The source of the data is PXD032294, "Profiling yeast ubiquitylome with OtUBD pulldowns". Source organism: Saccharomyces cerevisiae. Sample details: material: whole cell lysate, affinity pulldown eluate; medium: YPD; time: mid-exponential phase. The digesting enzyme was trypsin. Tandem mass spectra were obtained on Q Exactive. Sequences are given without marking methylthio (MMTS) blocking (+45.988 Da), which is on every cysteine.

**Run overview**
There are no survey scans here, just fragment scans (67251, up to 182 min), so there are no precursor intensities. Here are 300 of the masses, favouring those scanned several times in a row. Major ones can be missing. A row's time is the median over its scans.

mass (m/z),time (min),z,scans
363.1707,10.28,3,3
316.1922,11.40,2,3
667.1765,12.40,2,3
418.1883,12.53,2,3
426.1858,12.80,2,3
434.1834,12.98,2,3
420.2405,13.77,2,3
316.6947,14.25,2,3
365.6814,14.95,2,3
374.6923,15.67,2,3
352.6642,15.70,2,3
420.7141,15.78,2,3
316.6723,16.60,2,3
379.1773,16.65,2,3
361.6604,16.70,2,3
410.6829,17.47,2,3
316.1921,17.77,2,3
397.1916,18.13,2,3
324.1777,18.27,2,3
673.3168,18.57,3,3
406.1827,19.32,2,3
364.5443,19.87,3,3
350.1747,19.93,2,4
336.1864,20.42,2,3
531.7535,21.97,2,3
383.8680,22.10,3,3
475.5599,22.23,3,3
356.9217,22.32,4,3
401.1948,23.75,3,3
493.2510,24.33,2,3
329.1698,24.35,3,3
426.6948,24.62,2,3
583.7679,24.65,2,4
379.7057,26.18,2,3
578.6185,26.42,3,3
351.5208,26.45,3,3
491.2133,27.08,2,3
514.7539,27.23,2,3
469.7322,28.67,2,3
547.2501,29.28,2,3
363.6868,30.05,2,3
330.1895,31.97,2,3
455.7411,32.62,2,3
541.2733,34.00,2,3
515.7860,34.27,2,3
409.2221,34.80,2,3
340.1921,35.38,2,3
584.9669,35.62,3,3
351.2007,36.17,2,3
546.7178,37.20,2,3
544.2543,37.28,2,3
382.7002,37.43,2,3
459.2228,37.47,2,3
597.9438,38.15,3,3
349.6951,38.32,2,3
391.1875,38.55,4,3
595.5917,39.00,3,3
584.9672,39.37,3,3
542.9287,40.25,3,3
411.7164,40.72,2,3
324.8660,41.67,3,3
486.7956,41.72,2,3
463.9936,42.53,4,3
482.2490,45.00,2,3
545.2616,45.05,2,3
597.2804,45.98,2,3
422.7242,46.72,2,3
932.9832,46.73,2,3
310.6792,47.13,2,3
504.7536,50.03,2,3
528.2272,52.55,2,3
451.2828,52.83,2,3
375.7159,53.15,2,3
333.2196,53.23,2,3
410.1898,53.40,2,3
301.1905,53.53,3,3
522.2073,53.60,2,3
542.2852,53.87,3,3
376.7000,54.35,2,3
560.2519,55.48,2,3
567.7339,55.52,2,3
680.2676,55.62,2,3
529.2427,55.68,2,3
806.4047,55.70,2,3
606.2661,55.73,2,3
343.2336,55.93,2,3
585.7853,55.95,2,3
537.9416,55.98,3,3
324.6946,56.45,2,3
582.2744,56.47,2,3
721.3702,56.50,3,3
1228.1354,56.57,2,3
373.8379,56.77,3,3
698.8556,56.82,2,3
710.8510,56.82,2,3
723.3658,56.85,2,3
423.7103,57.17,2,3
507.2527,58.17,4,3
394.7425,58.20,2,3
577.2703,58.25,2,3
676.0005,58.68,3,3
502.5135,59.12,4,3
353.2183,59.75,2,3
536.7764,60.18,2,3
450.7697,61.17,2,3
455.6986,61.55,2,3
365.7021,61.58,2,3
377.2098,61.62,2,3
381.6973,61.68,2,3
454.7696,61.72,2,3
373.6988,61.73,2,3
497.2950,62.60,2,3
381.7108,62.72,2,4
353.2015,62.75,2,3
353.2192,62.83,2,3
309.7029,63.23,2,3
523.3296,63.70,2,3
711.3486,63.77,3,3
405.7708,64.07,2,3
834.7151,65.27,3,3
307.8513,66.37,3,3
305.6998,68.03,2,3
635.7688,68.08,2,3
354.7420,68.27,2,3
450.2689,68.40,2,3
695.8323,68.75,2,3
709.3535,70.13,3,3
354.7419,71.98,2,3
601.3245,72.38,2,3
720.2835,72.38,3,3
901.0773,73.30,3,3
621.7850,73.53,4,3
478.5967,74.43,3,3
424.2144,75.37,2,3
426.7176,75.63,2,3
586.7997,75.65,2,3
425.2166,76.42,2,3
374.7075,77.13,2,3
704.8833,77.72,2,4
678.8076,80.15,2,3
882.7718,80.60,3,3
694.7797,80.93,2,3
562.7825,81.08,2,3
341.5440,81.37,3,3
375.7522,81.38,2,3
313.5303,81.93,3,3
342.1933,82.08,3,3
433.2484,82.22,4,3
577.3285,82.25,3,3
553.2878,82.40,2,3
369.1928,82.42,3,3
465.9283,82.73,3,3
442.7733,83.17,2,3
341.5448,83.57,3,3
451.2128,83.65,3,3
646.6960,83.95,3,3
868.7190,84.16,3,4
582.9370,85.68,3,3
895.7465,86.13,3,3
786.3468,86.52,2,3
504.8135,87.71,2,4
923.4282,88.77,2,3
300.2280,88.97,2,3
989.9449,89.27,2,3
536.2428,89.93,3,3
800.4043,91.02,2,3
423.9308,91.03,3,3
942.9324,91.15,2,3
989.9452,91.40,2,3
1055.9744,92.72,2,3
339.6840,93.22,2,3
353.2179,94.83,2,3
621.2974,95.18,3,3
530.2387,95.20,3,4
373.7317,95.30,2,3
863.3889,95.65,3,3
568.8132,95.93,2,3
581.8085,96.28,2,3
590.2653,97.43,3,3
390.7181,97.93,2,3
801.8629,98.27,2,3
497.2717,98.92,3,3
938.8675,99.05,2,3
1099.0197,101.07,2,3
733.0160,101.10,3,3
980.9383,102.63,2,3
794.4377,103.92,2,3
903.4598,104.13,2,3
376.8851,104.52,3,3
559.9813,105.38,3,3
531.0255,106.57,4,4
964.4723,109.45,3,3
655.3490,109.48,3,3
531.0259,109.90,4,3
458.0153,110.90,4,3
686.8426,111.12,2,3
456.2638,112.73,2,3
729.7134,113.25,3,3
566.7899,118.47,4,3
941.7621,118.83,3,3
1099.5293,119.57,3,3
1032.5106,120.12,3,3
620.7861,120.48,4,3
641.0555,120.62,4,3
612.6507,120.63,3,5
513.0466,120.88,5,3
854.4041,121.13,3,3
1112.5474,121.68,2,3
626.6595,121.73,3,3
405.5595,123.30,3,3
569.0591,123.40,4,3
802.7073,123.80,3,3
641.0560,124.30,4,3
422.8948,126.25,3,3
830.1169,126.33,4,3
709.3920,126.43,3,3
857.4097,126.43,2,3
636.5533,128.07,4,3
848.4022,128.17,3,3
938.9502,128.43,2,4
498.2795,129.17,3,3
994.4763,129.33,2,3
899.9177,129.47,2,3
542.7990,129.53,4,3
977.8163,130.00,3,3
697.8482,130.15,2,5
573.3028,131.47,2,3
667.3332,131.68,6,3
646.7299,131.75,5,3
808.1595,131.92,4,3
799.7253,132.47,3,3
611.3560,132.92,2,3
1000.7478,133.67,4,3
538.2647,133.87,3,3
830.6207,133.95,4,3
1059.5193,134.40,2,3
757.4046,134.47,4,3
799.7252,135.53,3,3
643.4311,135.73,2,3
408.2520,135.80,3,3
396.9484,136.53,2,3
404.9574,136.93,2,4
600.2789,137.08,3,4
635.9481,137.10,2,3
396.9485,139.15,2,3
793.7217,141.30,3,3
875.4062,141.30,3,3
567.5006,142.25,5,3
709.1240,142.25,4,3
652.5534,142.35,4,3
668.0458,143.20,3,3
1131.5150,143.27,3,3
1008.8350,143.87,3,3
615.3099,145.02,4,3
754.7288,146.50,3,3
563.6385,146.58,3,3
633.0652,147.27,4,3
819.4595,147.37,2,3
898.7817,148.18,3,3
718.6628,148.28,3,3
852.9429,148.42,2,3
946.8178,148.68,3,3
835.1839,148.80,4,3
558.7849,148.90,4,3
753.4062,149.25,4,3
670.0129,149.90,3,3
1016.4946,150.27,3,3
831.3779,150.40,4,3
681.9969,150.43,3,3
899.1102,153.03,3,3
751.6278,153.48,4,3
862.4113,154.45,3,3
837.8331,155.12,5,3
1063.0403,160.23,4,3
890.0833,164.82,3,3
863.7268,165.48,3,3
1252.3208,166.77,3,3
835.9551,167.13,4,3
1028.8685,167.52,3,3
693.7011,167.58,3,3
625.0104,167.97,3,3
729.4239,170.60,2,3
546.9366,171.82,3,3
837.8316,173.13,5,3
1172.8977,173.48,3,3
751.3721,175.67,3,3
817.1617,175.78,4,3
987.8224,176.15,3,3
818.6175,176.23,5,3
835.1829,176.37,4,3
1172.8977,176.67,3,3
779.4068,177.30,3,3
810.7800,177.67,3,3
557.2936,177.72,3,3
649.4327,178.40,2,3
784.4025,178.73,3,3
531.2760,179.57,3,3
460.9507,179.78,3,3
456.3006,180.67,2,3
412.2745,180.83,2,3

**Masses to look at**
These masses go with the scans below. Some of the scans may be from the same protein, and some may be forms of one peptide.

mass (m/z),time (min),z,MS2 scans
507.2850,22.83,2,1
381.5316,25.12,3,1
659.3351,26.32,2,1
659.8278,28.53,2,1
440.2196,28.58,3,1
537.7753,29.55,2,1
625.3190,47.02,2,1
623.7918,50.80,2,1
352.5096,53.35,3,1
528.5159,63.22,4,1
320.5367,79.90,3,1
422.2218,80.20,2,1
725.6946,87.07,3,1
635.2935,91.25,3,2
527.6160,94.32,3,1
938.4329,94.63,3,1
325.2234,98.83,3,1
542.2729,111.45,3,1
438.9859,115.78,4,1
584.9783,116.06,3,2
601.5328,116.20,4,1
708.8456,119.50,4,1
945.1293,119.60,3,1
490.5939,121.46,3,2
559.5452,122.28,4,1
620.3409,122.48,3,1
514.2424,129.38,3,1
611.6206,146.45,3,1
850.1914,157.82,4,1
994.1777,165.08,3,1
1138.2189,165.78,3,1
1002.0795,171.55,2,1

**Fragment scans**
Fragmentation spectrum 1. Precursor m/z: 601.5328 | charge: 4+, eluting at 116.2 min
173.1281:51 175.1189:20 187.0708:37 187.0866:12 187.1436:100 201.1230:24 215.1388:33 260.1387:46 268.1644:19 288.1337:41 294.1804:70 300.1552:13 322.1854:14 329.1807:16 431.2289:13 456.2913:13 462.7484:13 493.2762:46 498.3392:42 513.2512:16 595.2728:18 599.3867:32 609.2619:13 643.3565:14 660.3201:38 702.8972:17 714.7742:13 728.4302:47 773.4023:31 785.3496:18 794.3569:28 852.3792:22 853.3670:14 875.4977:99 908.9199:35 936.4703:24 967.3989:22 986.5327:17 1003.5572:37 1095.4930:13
Proposed peptides:
1) DAITWLNEHDIKNEEGEDFK: 0.90
From: Asparagine--tRNA ligase, cytoplasmic (DED81, P38707)
Peak identities:
294.1804 y2
595.2728 y5
967.3989 y8
1095.4930 y9
852.3792 y14^2
908.9199 y15^2
187.0708 b2
300.1552 b3

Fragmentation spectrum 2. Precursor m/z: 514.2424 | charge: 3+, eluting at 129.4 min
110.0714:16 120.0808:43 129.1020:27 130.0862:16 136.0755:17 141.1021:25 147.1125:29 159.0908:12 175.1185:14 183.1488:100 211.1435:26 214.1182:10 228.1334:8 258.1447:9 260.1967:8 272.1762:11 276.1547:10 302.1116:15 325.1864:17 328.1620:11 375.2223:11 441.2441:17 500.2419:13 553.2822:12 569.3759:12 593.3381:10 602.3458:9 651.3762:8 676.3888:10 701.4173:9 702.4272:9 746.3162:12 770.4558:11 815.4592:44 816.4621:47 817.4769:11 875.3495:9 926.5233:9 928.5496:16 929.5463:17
Proposed peptides:
1) RIDDMDELMAGFK: 0.90
From: Asparagine--tRNA ligase, cytoplasmic (DED81, P38707)
Peak identities:
147.1125 y1
553.2822 y5
500.2419 b4
746.3162 b6
875.3495 b7
129.1020 y1-H2O
130.0862 y1-NH3
120.0808 imm(F)

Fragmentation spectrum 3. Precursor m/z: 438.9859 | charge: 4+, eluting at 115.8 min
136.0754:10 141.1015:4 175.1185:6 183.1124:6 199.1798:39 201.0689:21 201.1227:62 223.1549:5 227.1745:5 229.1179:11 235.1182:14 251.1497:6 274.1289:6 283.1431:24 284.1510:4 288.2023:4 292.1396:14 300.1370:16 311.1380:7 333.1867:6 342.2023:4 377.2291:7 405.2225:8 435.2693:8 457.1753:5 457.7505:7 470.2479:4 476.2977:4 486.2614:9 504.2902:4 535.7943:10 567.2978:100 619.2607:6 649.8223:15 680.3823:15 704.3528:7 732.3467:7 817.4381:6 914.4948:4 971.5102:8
Proposed peptides:
1) LIDDKM(+15.99)VEILTQYR: 0.90
From: SED5-binding protein 3 (SFB3, P38810)
Peak identities:
175.1185 y1
567.2978 y4
284.1510 y4^2
680.3823 y5
227.1745 b2
342.2023 b3
732.3467 b6
199.1798 a2
136.0754 imm(Y)

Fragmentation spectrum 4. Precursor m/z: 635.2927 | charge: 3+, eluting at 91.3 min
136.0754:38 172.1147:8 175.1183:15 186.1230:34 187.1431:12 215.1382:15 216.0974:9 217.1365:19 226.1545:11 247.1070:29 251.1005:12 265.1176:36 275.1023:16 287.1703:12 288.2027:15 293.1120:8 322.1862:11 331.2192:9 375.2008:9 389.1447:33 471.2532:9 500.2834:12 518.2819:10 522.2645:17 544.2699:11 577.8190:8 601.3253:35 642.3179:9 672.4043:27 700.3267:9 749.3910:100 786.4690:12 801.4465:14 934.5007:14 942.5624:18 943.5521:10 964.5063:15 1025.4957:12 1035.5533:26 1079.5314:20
Proposed peptides:
1) EYNVDCVTGKPQVSYR: 0.90
From: Elongation factor G, mitochondrial (MEF1, P25039)
Peak identities:
175.1183 y1
749.3910 y6
375.2008 y6^2
934.5007 y8
1035.5533 y9
518.2819 y9^2
642.3179 y11^2
293.1120 b2
275.1023 b2-H2O
389.1447 b3-H2O
265.1176 a2
186.1230 internal GK
226.1545 internal KP
251.1005 internal SY
287.1703 internal TGK
136.0754 imm(Y)
Another precursor seems to contribute: RITETPKDYEAAIELR (3+, m/z 635.67): y2 288.2027, b4 500.2834, b5 601.3253, y6 672.4043, y7 801.4465, y8 964.5063, y9 1079.5314

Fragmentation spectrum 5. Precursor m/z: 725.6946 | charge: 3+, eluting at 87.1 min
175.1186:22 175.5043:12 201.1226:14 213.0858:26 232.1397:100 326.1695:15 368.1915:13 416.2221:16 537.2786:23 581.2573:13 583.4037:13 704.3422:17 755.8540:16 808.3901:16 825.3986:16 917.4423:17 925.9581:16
Proposed peptides:
1) LPDILNHGQHNQNLYADGR: 0.90
From: Heme-responsive zinc finger transcription factor HAP1 (HAP1, P0CE41)
Peak identities:
175.1186 y1
232.1397 y2
581.2573 y5
808.3901 y7
326.1695 b3
213.0858 internal PD

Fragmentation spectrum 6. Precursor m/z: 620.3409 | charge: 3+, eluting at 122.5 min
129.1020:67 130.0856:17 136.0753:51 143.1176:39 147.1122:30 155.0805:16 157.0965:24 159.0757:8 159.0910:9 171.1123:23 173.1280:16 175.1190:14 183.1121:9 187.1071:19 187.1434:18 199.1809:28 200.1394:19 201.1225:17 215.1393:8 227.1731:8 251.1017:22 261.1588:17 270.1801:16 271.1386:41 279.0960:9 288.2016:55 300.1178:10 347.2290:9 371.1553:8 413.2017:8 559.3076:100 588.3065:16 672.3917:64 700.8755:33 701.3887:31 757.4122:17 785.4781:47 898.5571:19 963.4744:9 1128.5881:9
Proposed peptides:
1) GLVSSNSSTQLILPDSIK: 0.90
From: SED5-binding protein 3 (SFB3, P38810)
Peak identities:
147.1122 y1
347.2290 y3
559.3076 y5
672.3917 y6
785.4781 y7
898.5571 y8
171.1123 b2
270.1801 b3
129.1020 y1-H2O
130.0856 y1-NH3
143.1176 a2
300.1178 internal PDS
413.2017 internal LPDS

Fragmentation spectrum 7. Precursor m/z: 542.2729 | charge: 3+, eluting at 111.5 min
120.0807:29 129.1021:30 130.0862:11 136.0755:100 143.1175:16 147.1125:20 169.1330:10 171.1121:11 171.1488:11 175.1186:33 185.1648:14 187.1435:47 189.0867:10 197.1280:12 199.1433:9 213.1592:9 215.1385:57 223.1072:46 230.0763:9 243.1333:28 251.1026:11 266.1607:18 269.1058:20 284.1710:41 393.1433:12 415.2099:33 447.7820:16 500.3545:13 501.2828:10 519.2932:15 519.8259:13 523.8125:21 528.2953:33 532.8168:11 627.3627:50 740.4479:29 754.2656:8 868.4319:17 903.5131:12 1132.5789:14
Proposed peptides:
1) IESYDNYLVIMHK: 0.99
From: SED5-binding protein 3 (SFB3, P38810)
Peak identities:
147.1125 y1
284.1710 y2
415.2099 y3
528.2953 y4
627.3627 y5
740.4479 y6
903.5131 y7
1132.5789 y9
243.1333 b2
129.1021 y1-H2O
130.0862 y1-NH3
266.1607 y2-H2O
215.1385 a2
185.1648 internal LV-CO
213.1592 internal LV
223.1072 internal SY-CO
230.0763 internal DN
251.1026 internal SY
269.1058 internal MH
136.0755 imm(Y)

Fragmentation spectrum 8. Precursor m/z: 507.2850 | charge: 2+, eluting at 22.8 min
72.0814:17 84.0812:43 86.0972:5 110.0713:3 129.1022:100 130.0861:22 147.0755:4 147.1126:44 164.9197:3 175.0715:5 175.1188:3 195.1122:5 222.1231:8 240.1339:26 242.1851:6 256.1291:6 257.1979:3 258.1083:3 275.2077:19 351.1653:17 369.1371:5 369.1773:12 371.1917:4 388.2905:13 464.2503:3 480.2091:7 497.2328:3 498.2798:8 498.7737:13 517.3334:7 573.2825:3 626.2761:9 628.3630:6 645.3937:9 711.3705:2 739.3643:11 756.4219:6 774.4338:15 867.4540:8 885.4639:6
Proposed peptides:
1) (-17.03)-QKEQELKK: 0.99
From: Asparagine--tRNA ligase, cytoplasmic (DED81, P38707)
Peak identities:
147.1126 y1
275.2077 y2
388.2905 y3
517.3334 y4
645.3937 y5
774.4338 y6
240.1339 b2
369.1773 b3
497.2328 b4
626.2761 b5
739.3643 b6
867.4540 b7
129.1022 y1-H2O
130.0861 y1-NH3
257.1979 y2-H2O
628.3630 y5-NH3
756.4219 y6-H2O
222.1231 b2-H2O
351.1653 b3-H2O
480.2091 b4-NH3
711.3705 a6
498.2798 parent-H2O^2
498.7737 parent-NH3^2
242.1851 internal LK
258.1083 internal EQ
371.1917 internal QEL
84.0812 imm(K-NH3)
86.0972 imm(L/I)

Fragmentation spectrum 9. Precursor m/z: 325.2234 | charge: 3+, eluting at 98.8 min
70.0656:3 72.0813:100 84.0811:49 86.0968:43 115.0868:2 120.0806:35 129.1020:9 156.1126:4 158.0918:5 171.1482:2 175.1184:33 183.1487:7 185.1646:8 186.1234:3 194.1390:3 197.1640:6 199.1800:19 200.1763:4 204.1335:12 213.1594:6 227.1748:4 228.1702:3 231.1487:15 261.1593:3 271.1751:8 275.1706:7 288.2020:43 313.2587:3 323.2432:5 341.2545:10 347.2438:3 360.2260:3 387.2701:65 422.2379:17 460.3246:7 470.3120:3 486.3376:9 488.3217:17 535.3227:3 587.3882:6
Proposed peptides:
1) KVIFVVLR: 0.99
From: Asparagine--tRNA ligase, cytoplasmic (DED81, P38707)
Peak identities:
175.1184 y1
288.2020 y2
387.2701 y3
194.1390 y3^2
486.3376 y4
228.1702 b2
341.2545 b3
488.3217 b4
587.3882 b5
158.0918 y1-NH3
271.1751 y2-NH3
323.2432 b3-H2O
470.3120 b4-H2O
200.1763 a2
313.2587 a3
460.3246 a4
185.1646 internal VI-CO
213.1594 internal VI
261.1593 internal IF
360.2260 internal VIF
72.0813 imm(V)
84.0811 imm(K-NH3)
86.0968 imm(L/I)
120.0806 imm(F)

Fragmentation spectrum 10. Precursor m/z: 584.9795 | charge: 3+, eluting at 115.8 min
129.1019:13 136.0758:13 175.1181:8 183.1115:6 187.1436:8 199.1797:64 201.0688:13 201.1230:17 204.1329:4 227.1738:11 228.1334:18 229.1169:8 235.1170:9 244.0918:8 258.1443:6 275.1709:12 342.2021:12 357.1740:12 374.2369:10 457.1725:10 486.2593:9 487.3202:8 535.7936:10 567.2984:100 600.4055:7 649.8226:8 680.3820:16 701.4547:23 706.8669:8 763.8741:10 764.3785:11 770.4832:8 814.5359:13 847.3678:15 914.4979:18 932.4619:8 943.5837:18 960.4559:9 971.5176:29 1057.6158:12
Same neutral mass as scan 3, in a different charge state and at about the same time. Shared peaks include scan 3's b2, b3, y1, y4 and y5.
Proposed peptides:
1) LIDDKM(+15.99)VEILTQYR: 0.90
From: SED5-binding protein 3 (SFB3, P38810)
Peak identities:
175.1181 y1
567.2984 y4
680.3820 y5
763.8741 y12^2
227.1738 b2
342.2021 b3
960.4559 b8
199.1797 a2
201.1230 internal ID-CO
229.1169 internal ID
136.0758 imm(Y)
764.3785 y12^2 M+1

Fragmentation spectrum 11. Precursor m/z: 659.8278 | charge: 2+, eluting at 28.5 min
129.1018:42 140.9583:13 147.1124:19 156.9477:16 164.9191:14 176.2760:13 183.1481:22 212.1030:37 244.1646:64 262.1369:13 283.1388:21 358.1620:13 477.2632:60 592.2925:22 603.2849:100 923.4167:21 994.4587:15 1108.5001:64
Proposed peptides:
1) IPNATTEN(+0.98)SKDK: 0.99
From: Protein ECM21 (ECM21, P38167)
Peak identities:
147.1124 y1
262.1369 y2
477.2632 y4
592.2925 y5
923.4167 y8
994.4587 y9
1108.5001 y10
603.2849 y11^2
129.1018 y1-H2O
183.1481 a2
212.1030 internal PN
283.1388 internal PNA

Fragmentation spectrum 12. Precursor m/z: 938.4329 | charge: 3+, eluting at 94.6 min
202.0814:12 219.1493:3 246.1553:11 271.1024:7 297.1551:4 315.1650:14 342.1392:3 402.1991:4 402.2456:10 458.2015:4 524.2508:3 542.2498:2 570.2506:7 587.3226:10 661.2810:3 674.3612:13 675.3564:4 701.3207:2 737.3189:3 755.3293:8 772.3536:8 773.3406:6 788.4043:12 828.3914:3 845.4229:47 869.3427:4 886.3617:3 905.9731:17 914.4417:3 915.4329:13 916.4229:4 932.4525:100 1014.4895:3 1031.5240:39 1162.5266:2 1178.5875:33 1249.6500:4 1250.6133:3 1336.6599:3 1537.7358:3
Proposed peptides:
1) NSISNANAMN(+0.98)GSISNSAFVSGNSGQGVAR via the M+1 peak: 0.85
From: Protein ECM21 (ECM21, P38167)
Peak identities:
246.1553 y2
402.2456 y4
587.3226 y6
674.3612 y7
788.4043 y8
845.4229 y9
932.4525 y10
1031.5240 y11
1178.5875 y12
1336.6599 y14
1537.7358 y16
202.0814 b2
315.1650 b3
402.1991 b4
701.3207 b7
772.3536 b8
828.3914 y9-NH3
914.4417 y10-H2O
915.4329 y10-NH3
1014.4895 y11-NH3
297.1551 b3-H2O
570.2506 b6-NH3
755.3293 b8-NH3
886.3617 b9-NH3

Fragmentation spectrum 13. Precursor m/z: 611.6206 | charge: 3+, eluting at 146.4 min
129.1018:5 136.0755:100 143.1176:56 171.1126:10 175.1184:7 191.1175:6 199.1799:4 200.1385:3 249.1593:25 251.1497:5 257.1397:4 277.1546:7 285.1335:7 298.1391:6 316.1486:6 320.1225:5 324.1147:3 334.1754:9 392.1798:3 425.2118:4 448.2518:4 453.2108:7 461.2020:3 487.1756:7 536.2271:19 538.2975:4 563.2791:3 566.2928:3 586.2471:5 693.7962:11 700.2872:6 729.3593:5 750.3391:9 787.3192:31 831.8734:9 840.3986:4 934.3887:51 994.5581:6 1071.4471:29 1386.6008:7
Proposed peptides:
1) GLYLDSLHFSNVYCR: 0.99
From: Protein ECM21 (ECM21, P38167)
Peak identities:
175.1184 y1
324.1147 y2
487.1756 y3
586.2471 y4
700.2872 y5
787.3192 y6
934.3887 y7
1071.4471 y8
536.2271 y8^2
1386.6008 y11
693.7962 y11^2
750.3391 y12^2
831.8734 y13^2
171.1126 b2
334.1754 b3
143.1176 a2
249.1593 internal LY-CO
251.1497 internal LH
257.1397 internal HF-CO
277.1546 internal LY
285.1335 internal HF
298.1391 internal LDS-H2O
316.1486 internal LDS
392.1798 internal YLD
453.2108 internal DSLH
136.0755 imm(Y)

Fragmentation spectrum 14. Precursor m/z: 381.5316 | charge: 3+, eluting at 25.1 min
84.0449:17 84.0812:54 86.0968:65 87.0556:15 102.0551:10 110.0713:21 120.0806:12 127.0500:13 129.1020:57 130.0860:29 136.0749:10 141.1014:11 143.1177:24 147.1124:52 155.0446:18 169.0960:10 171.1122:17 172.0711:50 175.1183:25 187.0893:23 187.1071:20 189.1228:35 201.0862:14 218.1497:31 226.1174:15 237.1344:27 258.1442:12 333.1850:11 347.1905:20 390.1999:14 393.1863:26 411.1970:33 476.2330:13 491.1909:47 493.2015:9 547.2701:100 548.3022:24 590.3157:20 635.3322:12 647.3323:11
Proposed peptides:
1) VHSSPSSNSLK: 0.99
From: Heme-responsive zinc finger transcription factor HAP1 (HAP1, P0CE41)
Peak identities:
147.1124 y1
548.3022 y5
635.3322 y6
237.1344 b2
411.1970 b4
129.1020 y1-H2O
130.0860 y1-NH3
393.1863 b4-H2O
84.0812 imm(K-NH3)
86.0968 imm(L/I)
87.0556 imm(N)
110.0713 imm(H)

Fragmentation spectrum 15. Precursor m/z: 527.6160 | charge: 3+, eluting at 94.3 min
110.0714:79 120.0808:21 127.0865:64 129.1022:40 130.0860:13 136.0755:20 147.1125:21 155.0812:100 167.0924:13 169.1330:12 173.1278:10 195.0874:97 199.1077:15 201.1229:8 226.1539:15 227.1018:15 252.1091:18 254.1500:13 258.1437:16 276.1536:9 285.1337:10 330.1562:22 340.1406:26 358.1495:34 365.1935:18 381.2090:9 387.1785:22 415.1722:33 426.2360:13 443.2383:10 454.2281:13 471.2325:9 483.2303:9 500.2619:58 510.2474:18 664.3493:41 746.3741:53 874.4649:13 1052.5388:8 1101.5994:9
Proposed peptides:
1) GPVPENLKPLMEEK: 0.99
From: Elongation factor G, mitochondrial (MEF1, P25039)
Peak identities:
147.1125 y1
276.1536 y2
746.3741 y6
874.4649 y7
1101.5994 y9
664.3493 y11^2
443.2383 y11^3
155.0812 b2
254.1500 b3
129.1022 y1-H2O
130.0860 y1-NH3
258.1437 y2-H2O
127.0865 a2
226.1539 a3
454.2281 internal PENL

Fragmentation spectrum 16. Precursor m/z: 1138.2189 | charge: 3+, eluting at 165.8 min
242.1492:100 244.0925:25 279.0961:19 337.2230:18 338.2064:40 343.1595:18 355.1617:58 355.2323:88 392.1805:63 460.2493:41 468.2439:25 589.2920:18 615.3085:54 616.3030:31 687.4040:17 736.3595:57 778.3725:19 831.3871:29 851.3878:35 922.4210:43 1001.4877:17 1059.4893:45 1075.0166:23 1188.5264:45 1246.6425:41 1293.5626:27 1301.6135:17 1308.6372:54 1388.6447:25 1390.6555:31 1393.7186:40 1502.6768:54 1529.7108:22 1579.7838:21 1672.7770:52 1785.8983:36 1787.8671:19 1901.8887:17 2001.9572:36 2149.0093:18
Proposed peptides:
1) NEVINLNHDDELLDAQWFDTTEIIQALDK: 0.90
From: NAD-capped RNA hydrolase NPY1 (NPY1, P53164)
Peak identities:
687.4040 y6
1246.6425 y11
1393.7186 y12
1579.7838 y13
1308.6372 y22^2
244.0925 b2
343.1595 b3
1293.5626 b11
615.3085 y11-NH3^2
1388.6447 b12-H2O
2001.9572 b17-H2O
2149.0093 b18-H2O
1075.0166 b18-H2O^2
355.2323 internal IIQ

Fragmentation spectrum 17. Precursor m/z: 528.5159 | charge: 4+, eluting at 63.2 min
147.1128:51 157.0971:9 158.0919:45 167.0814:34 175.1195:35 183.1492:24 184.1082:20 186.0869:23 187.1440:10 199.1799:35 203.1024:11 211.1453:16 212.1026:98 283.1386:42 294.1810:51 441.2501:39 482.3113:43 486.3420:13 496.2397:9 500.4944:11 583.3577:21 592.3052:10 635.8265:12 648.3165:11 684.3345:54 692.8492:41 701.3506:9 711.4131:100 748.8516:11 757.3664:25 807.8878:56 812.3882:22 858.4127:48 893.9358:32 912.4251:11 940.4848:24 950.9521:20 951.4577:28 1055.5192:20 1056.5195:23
Proposed peptides:
1) IPNATTENSKDKQNEFFK: 0.99
From: Protein ECM21 (ECM21, P38167)
Peak identities:
147.1128 y1
294.1810 y2
441.2501 y3
684.3345 y5
812.3882 y6
940.4848 y7
1055.5192 y8
592.3052 y9^2
635.8265 y10^2
692.8492 y11^2
757.3664 y12^2
807.8878 y13^2
858.4127 y14^2
893.9358 y15^2
950.9521 y16^2
211.1453 b2
1056.5195 b10
748.8516 y12-NH3^2
183.1492 a2
158.0919 internal NA-CO
184.1082 internal PN-CO
186.0869 internal NA
203.1024 internal TT
212.1026 internal PN
283.1386 internal PNA
951.4577 y16^2 M+1

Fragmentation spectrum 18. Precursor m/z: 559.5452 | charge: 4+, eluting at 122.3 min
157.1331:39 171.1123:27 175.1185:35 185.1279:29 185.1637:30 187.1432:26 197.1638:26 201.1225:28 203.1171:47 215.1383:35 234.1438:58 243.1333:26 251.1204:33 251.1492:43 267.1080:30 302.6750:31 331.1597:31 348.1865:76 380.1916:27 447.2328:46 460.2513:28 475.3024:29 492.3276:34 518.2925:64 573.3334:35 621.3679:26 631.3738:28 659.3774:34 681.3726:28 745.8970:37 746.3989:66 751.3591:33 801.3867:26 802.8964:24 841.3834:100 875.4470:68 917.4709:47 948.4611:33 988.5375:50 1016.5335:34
Proposed peptides:
1) KIIHELGLCGHIEDIAVNSK: 0.99
From: Glucosamine 6-phosphate N-acetyltransferase (GNA1, P43577)
Peak identities:
234.1438 y2
348.1865 y3
518.2925 y5
631.3738 y6
746.3989 y7
875.4470 y8
988.5375 y9
751.3591 y14^2
492.3276 b4
621.3679 b5
802.8964 b14^2
331.1597 y3-NH3
475.3024 b4-NH3
302.6750 b5-NH3^2
380.1916 internal IHE

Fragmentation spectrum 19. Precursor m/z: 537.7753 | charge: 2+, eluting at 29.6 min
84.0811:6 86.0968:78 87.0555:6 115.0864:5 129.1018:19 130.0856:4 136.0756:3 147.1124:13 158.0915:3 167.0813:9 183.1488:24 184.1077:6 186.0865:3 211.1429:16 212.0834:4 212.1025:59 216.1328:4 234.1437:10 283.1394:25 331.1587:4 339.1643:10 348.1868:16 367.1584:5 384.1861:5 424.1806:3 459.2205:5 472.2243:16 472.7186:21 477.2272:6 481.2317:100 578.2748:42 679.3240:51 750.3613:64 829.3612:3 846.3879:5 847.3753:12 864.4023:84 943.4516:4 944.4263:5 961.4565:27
Relative to scan 11, the neutral mass is about 244.11 Da lighter. The peaks in common include that scan's y1. Shifted by that mass, divided by the ion's charge: that scan's y5 to 348.1868 (y3 here), y8 to 679.3240 (y6 here), y9 to 750.3613 (y7 here), y10 to 864.4023 (y8 here), y11^2 to 481.2317 (y9^2 here).
Proposed peptides:
1) IPNATTENSK: 0.99
From: Protein ECM21 (ECM21, P38167)
Peak identities:
147.1124 y1
234.1437 y2
348.1868 y3
477.2272 y4
578.2748 y5
679.3240 y6
750.3613 y7
864.4023 y8
961.4565 y9
481.2317 y9^2
211.1429 b2
129.1018 y1-H2O
130.0856 y1-NH3
216.1328 y2-H2O
331.1587 y3-NH3
459.2205 y4-H2O
846.3879 y8-H2O
847.3753 y8-NH3
943.4516 y9-H2O
944.4263 y9-NH3
472.2243 y9-H2O^2
472.7186 y9-NH3^2
183.1488 a2
158.0915 internal NA-CO
184.1077 internal PN-CO
186.0865 internal NA
212.1025 internal PN
283.1394 internal PNA
384.1861 internal PNAT
84.0811 imm(K-NH3)
86.0968 imm(L/I)
87.0555 imm(N)

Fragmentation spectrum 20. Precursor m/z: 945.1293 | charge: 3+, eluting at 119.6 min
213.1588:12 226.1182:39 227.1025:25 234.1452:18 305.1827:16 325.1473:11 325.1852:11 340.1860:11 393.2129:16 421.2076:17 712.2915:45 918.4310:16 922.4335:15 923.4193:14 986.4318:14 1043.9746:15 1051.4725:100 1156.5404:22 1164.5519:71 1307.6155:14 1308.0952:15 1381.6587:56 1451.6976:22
Proposed peptides:
1) ISGYISTDKYSHVPQVCYGSALQAAK via the M+1 peak: 0.60
From: SED5-binding protein 3 (SFB3, P38810), if the peptide is right
Peak identities:
1156.5404 y11
1381.6587 y13
421.2076 b4
1451.6976 b13
1308.0952 b24^2
1307.6155 y24-H2O^2
393.2129 a4
325.1852 internal VPQ

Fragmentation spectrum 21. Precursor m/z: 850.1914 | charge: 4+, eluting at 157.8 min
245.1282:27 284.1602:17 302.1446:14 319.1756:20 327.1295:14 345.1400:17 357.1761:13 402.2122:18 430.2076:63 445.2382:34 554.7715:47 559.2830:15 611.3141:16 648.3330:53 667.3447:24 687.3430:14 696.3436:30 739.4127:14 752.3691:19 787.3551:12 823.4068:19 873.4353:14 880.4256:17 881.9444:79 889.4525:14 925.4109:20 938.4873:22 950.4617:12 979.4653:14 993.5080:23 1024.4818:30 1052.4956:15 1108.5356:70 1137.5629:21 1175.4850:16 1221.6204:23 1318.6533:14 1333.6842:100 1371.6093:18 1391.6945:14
Proposed peptides:
1) SASQHAGLAGLDISTLLPFGQPVIVNDHNPNSK: 0.90
From: Transposon Ty1-LR3 Gag-Pol polyprotein (TY1B-LR3, P0C2I6) (or a close relative)
Peak identities:
445.2382 y4
559.2830 y5
696.3436 y6
925.4109 y8
1024.4818 y9
1137.5629 y10
1333.6842 y12
667.3447 y12^2
881.9444 y16^2
938.4873 y17^2
752.3691 b8
823.4068 b9
880.4256 b10
993.5080 b11
1108.5356 b12
554.7715 b12^2
1221.6204 b13
611.3141 b13^2
873.4353 y16-NH3^2
1391.6945 b15-H2O
245.1282 internal PF
357.1761 internal AGLD
430.2076 internal PFGQ

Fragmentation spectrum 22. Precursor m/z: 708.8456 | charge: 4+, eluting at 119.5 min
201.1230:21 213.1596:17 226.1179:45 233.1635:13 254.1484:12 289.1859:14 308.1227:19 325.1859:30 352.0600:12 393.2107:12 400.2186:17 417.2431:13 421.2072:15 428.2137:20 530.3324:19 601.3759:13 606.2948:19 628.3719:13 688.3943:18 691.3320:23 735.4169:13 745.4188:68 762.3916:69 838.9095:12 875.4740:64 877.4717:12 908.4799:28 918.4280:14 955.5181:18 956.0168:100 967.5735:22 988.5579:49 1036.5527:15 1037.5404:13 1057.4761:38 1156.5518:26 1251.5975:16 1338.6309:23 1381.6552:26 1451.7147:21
Proposed peptides:
1) ISGYISTDKYSHVPQVCYGSALQAAK: 0.90
From: SED5-binding protein 3 (SFB3, P38810)
Peak identities:
289.1859 y3
417.2431 y4
530.3324 y5
688.3943 y7
745.4188 y8
908.4799 y9
1057.4761 y10
1156.5518 y11
1381.6552 y13
691.3320 y13^2
201.1230 b2
421.2072 b4
1451.7147 b13
838.9095 b15^2
400.2186 y4-NH3
393.2107 a4
308.1227 internal SGY
325.1859 internal VPQ

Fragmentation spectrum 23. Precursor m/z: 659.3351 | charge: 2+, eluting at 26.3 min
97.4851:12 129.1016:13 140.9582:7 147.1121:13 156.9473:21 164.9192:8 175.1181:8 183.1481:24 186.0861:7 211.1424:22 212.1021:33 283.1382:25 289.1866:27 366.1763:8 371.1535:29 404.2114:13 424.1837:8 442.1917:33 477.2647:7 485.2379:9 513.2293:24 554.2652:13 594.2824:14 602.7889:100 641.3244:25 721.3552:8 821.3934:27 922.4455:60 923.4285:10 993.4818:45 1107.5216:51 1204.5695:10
Compared with scan 11, the neutral mass is about 0.99 Da lighter. Recurring here: that scan's y1 and y4. Moved by the same mass, divided by the ion's charge: scan 11's y8 to 922.4455, y9 to 993.4818, y10 to 1107.5216, y11^2 to 602.7889.
Proposed peptides:
1) IPNATTENSKDK: 0.99
From: Protein ECM21 (ECM21, P38167)
Peak identities:
147.1121 y1
477.2647 y4
821.3934 y7
922.4455 y8
993.4818 y9
1107.5216 y10
554.2652 y10^2
1204.5695 y11
602.7889 y11^2
211.1424 b2
129.1016 y1-H2O
594.2824 y11-NH3^2
183.1481 a2
186.0861 internal NA
212.1021 internal PN
283.1382 internal PNA

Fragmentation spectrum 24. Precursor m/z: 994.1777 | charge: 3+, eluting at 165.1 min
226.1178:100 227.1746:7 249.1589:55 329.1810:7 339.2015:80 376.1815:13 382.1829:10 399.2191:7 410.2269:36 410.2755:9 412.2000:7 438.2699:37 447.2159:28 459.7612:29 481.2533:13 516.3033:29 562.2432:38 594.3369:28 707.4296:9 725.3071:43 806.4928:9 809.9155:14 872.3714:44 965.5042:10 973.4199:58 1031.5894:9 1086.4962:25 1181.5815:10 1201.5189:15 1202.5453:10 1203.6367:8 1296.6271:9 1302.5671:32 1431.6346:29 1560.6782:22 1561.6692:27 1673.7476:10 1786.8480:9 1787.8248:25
Proposed peptides:
1) LYPQIVPFHVLLEETDLTFYDANDK: 0.90
From: SED5-binding protein 3 (SFB3, P38810)
Peak identities:
376.1815 y3
447.2159 y4
562.2432 y5
725.3071 y6
872.3714 y7
973.4199 y8
1086.4962 y9
1201.5189 y10
1302.5671 y11
1431.6346 y12
1560.6782 y13
1673.7476 y14
1786.8480 y15
249.1589 a2
226.1178 internal PQ
227.1746 internal LL
339.2015 internal PQI
382.1829 internal PFH
438.2699 internal PQIV
481.2533 internal VPFH
594.3369 internal PFHVL
1561.6692 y13 M+1

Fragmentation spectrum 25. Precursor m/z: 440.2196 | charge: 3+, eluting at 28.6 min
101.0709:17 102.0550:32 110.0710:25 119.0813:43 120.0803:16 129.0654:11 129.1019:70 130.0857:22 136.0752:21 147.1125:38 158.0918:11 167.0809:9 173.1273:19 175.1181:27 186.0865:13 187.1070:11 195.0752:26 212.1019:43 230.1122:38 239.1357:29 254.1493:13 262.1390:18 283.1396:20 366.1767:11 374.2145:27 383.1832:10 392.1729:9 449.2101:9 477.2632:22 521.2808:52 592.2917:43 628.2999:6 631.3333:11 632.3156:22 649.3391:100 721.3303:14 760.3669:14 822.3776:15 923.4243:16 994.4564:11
The same neutral mass as scan 11, at another charge and at about the same time. Shared peaks include that scan's y1, y2, y4, y5, y8 and y9.
Proposed peptides:
1) IPNATTEN(+0.98)SKDK: 0.99
From: Protein ECM21 (ECM21, P38167)
Peak identities:
147.1125 y1
262.1390 y2
477.2632 y4
239.1357 y4^2
592.2917 y5
721.3303 y6
822.3776 y7
923.4243 y8
994.4564 y9
129.1019 y1-H2O
130.0857 y1-NH3
187.1070 y3-NH3^2
283.1396 internal PNA
102.0550 imm(E)

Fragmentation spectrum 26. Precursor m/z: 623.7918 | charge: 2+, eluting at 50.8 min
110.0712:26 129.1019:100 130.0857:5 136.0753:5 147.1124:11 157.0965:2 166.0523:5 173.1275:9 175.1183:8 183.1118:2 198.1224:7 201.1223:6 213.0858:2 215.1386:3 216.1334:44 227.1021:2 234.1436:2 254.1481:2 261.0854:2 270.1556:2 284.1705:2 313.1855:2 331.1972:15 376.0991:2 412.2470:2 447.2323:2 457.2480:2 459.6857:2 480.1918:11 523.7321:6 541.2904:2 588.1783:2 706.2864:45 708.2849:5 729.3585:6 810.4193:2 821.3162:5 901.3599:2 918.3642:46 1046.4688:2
Proposed peptides:
1) ISKPDPECPSK: 0.99
From: Protein ECM21 (ECM21, P38167)
Peak identities:
147.1124 y1
234.1436 y2
331.1972 y3
480.1918 y4
706.2864 y6
821.3162 y7
918.3642 y8
459.6857 y8^2
523.7321 y9^2
201.1223 b2
541.2904 b5
129.1019 y1-H2O
130.0857 y1-NH3
216.1334 y2-H2O
313.1855 y3-H2O
183.1118 b2-H2O
173.1275 a2
213.0858 internal PD
227.1021 internal PE
376.0991 internal PEC
588.1783 internal PDPEC

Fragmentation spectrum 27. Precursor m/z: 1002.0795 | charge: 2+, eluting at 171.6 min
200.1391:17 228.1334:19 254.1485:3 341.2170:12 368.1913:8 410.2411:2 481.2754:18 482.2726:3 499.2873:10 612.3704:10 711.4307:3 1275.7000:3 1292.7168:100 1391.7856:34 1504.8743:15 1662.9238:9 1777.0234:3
Proposed peptides:
1) NILSAIVPLYTTLLNTTR: 0.90
From: NAD-capped RNA hydrolase NPY1 (NPY1, P53164)
Peak identities:
1292.7168 y11
1391.7856 y12
1504.8743 y13
1662.9238 y15
228.1334 b2
341.2170 b3
499.2873 b5
612.3704 b6
711.4307 b7
1275.7000 y11-NH3
410.2411 b4-H2O
481.2754 b5-H2O
200.1391 a2

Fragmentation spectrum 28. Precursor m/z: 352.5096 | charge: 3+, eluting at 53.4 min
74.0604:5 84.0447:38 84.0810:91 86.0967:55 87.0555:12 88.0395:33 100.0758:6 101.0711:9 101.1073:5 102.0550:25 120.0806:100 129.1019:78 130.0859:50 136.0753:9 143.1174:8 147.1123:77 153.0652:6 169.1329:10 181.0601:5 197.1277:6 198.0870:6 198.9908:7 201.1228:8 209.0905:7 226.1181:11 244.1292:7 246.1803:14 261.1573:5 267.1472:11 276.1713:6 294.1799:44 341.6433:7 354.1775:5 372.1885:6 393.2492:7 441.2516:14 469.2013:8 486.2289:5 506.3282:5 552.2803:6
Against scan 17, the neutral mass is about 1055.53 Da lighter. Recurring here: that scan's y1, y2 and y3.
Proposed peptides:
1) DKQNEFFK: 0.99
From: Protein ECM21 (ECM21, P38167)
Peak identities:
147.1123 y1
74.0604 y1^2
294.1799 y2
441.2516 y3
244.1292 b2
372.1885 b3
486.2289 b4
129.1019 y1-H2O
130.0859 y1-NH3
276.1713 y2-H2O
552.2803 y4-H2O
226.1181 b2-H2O
354.1775 b3-H2O
469.2013 b4-NH3
88.0395 a1
84.0447 imm(E-H2O)
84.0810 imm(K-NH3)
87.0555 imm(N)
101.0711 imm(Q)
101.1073 imm(K)
102.0550 imm(E)
120.0806 imm(F)

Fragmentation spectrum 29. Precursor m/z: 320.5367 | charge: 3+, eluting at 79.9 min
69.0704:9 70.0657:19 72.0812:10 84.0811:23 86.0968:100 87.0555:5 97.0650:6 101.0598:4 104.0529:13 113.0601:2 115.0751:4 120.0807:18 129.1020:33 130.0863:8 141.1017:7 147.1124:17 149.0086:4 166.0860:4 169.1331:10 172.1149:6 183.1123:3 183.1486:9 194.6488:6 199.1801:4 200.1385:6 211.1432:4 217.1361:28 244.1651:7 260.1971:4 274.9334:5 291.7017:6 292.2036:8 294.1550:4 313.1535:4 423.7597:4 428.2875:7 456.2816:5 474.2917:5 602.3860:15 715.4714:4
Proposed peptides:
1) IMIKDVIK: 0.99
From: SED5-binding protein 3 (SFB3, P38810)
Peak identities:
147.1124 y1
260.1971 y2
474.2917 y4
602.3860 y5
715.4714 y6
423.7597 y7^2
129.1020 y1-H2O
130.0863 y1-NH3
456.2816 y4-H2O
217.1361 a2
72.0812 imm(V)
84.0811 imm(K-NH3)
86.0968 imm(L/I)
104.0529 imm(M)

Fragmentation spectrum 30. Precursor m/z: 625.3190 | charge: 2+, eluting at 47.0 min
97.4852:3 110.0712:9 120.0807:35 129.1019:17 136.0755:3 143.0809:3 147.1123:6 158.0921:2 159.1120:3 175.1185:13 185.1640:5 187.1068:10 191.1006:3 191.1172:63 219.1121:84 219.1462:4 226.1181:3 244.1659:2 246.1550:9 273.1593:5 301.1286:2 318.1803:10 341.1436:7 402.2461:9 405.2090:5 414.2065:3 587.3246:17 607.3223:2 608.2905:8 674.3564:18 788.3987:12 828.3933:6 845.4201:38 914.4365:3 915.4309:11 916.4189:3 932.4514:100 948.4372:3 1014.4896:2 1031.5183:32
Proposed peptides:
1) AFVSGNSGQGVAR: 0.99
From: Protein ECM21 (ECM21, P38167)
Peak identities:
175.1185 y1
246.1550 y2
402.2461 y4
587.3246 y6
674.3564 y7
788.3987 y8
845.4201 y9
932.4514 y10
1031.5183 y11
219.1121 b2
318.1803 b3
405.2090 b4
158.0921 y1-NH3
828.3933 y9-NH3
414.2065 y9-H2O^2
914.4365 y10-H2O
915.4309 y10-NH3
1014.4896 y11-NH3
191.1172 a2
159.1120 internal VS-CO
187.1068 internal VS
120.0807 imm(F)

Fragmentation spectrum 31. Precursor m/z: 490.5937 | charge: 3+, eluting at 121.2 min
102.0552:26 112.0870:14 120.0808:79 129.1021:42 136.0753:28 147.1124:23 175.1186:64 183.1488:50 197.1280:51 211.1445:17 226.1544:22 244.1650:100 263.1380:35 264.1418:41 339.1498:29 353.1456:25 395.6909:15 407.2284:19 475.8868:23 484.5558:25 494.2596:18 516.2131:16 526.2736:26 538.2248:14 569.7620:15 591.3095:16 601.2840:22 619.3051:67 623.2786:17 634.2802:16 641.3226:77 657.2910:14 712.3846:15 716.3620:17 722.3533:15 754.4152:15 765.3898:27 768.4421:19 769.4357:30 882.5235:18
Proposed peptides:
1) KVDFEPIFSYPK: 0.99
From: NAD-capped RNA hydrolase NPY1 (NPY1, P53164)
Peak identities:
147.1124 y1
244.1650 y2
407.2284 y3
494.2596 y4
641.3226 y5
754.4152 y6
619.3051 b5
716.3620 b6
129.1021 y1-H2O
226.1544 y2-H2O
211.1445 b2-NH3
591.3095 a5
102.0552 imm(E)
120.0808 imm(F)
136.0753 imm(Y)

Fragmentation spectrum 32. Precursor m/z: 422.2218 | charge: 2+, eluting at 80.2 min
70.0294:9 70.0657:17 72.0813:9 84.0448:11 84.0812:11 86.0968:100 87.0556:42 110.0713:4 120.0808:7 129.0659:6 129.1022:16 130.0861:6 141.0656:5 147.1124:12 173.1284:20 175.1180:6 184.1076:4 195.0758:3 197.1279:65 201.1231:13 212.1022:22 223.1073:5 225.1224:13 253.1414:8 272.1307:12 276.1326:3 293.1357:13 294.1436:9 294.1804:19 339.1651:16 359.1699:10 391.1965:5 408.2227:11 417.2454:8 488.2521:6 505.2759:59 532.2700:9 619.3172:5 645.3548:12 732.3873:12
Proposed peptides:
1) (-17.03)-QLNPNFK: 0.99
From: Asparagine--tRNA ligase, cytoplasmic (DED81, P38707)
Peak identities:
147.1124 y1
294.1804 y2
408.2227 y3
505.2759 y4
253.1414 y4^2
619.3172 y5
225.1224 b2
339.1651 b3
129.1022 y1-H2O
130.0861 y1-NH3
391.1965 y3-NH3
488.2521 y4-NH3
84.0448 a1
197.1279 a2
184.1076 internal NP-CO
212.1022 internal NP
359.1699 internal PNF
70.0657 imm(P)
84.0812 imm(K-NH3)
86.0968 imm(L/I)
87.0556 imm(N)
120.0808 imm(F)

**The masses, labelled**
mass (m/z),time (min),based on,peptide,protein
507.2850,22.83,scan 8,(-17.03)-QKEQELKK,DED81
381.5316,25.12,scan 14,VHSSPSSNSLK,HAP1
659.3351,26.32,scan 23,IPNATTENSKDK,ECM21
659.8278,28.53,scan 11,IPNATTEN(+0.98)SKDK,ECM21
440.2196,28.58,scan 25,IPNATTEN(+0.98)SKDK,ECM21
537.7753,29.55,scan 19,IPNATTENSK,ECM21
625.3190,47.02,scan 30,AFVSGNSGQGVAR,ECM21
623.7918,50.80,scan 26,ISKPDPECPSK,ECM21
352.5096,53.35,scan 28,DKQNEFFK,ECM21
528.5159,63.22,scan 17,IPNATTENSKDKQNEFFK,ECM21
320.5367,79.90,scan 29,IMIKDVIK,SFB3
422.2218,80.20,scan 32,(-17.03)-QLNPNFK,DED81
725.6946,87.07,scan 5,LPDILNHGQHNQNLYADGR,HAP1
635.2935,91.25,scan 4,EYNVDCVTGKPQVSYR,MEF1
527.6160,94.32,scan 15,GPVPENLKPLMEEK,MEF1
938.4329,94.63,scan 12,NSISNANAMN(+0.98)GSISNSAFVSGNSGQGVAR via the M+1 peak,ECM21
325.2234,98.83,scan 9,KVIFVVLR,DED81
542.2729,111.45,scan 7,IESYDNYLVIMHK,SFB3
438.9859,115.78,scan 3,LIDDKM(+15.99)VEILTQYR,SFB3
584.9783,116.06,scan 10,LIDDKM(+15.99)VEILTQYR,SFB3
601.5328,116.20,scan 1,DAITWLNEHDIKNEEGEDFK,DED81
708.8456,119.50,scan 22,ISGYISTDKYSHVPQVCYGSALQAAK,SFB3
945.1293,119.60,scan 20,ISGYISTDKYSHVPQVCYGSALQAAK via the M+1 peak (uncertain),"SFB3, if the peptide is right"
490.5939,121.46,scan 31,KVDFEPIFSYPK,NPY1
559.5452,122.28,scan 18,KIIHELGLCGHIEDIAVNSK,GNA1
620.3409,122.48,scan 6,GLVSSNSSTQLILPDSIK,SFB3
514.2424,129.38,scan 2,RIDDMDELMAGFK,DED81
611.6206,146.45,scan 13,GLYLDSLHFSNVYCR,ECM21
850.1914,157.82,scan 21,SASQHAGLAGLDISTLLPFGQPVIVNDHNPNSK,TY1B-LR3 (or a close relative)
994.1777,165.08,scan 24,LYPQIVPFHVLLEETDLTFYDANDK,SFB3
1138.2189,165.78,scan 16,NEVINLNHDDELLDAQWFDTTEIIQALDK,NPY1
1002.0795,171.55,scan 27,NILSAIVPLYTTLLNTTR,NPY1

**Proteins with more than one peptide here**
- Scans 1, 2, 8, 9 and 32: 5 peptides of Asparagine--tRNA ligase, cytoplasmic (DED81, P38707). These scans cover residues 81-88, 146-153, 382-388, 401-420 and 484-496 of its 554 residues.
- Scans 3, 6, 7, 10, 22, 24 and 29: 6 peptides of SED5-binding protein 3 (SFB3, P38810). These scans cover residues 396-421, 639-646, 659-690, 736-760 and 887-899 of its 929 residues. Scan 20 may belong here too.
- Scans 4 and 15: 2 peptides of Elongation factor G, mitochondrial (MEF1, P25039). These scans cover residues 264-277 and 531-546 of its 761 residues.
- Scans 5 and 14: 2 peptides of Heme-responsive zinc finger transcription factor HAP1 (HAP1, P0CE41). These scans cover residues 131-141 and 915-933 of its 1502 residues.
- Scans 11, 12, 13, 17, 19, 23, 25, 26, 28 and 30: 8 peptides of Protein ECM21 (ECM21, P38167). These scans cover residues 826-840, 849-859, 979-1007 and 1053-1070 of its 1117 residues.
- Scans 16, 27 and 31: 3 peptides of NAD-capped RNA hydrolase NPY1 (NPY1, P53164). These scans cover residues 66-83, 135-146 and 312-340 of its 384 residues.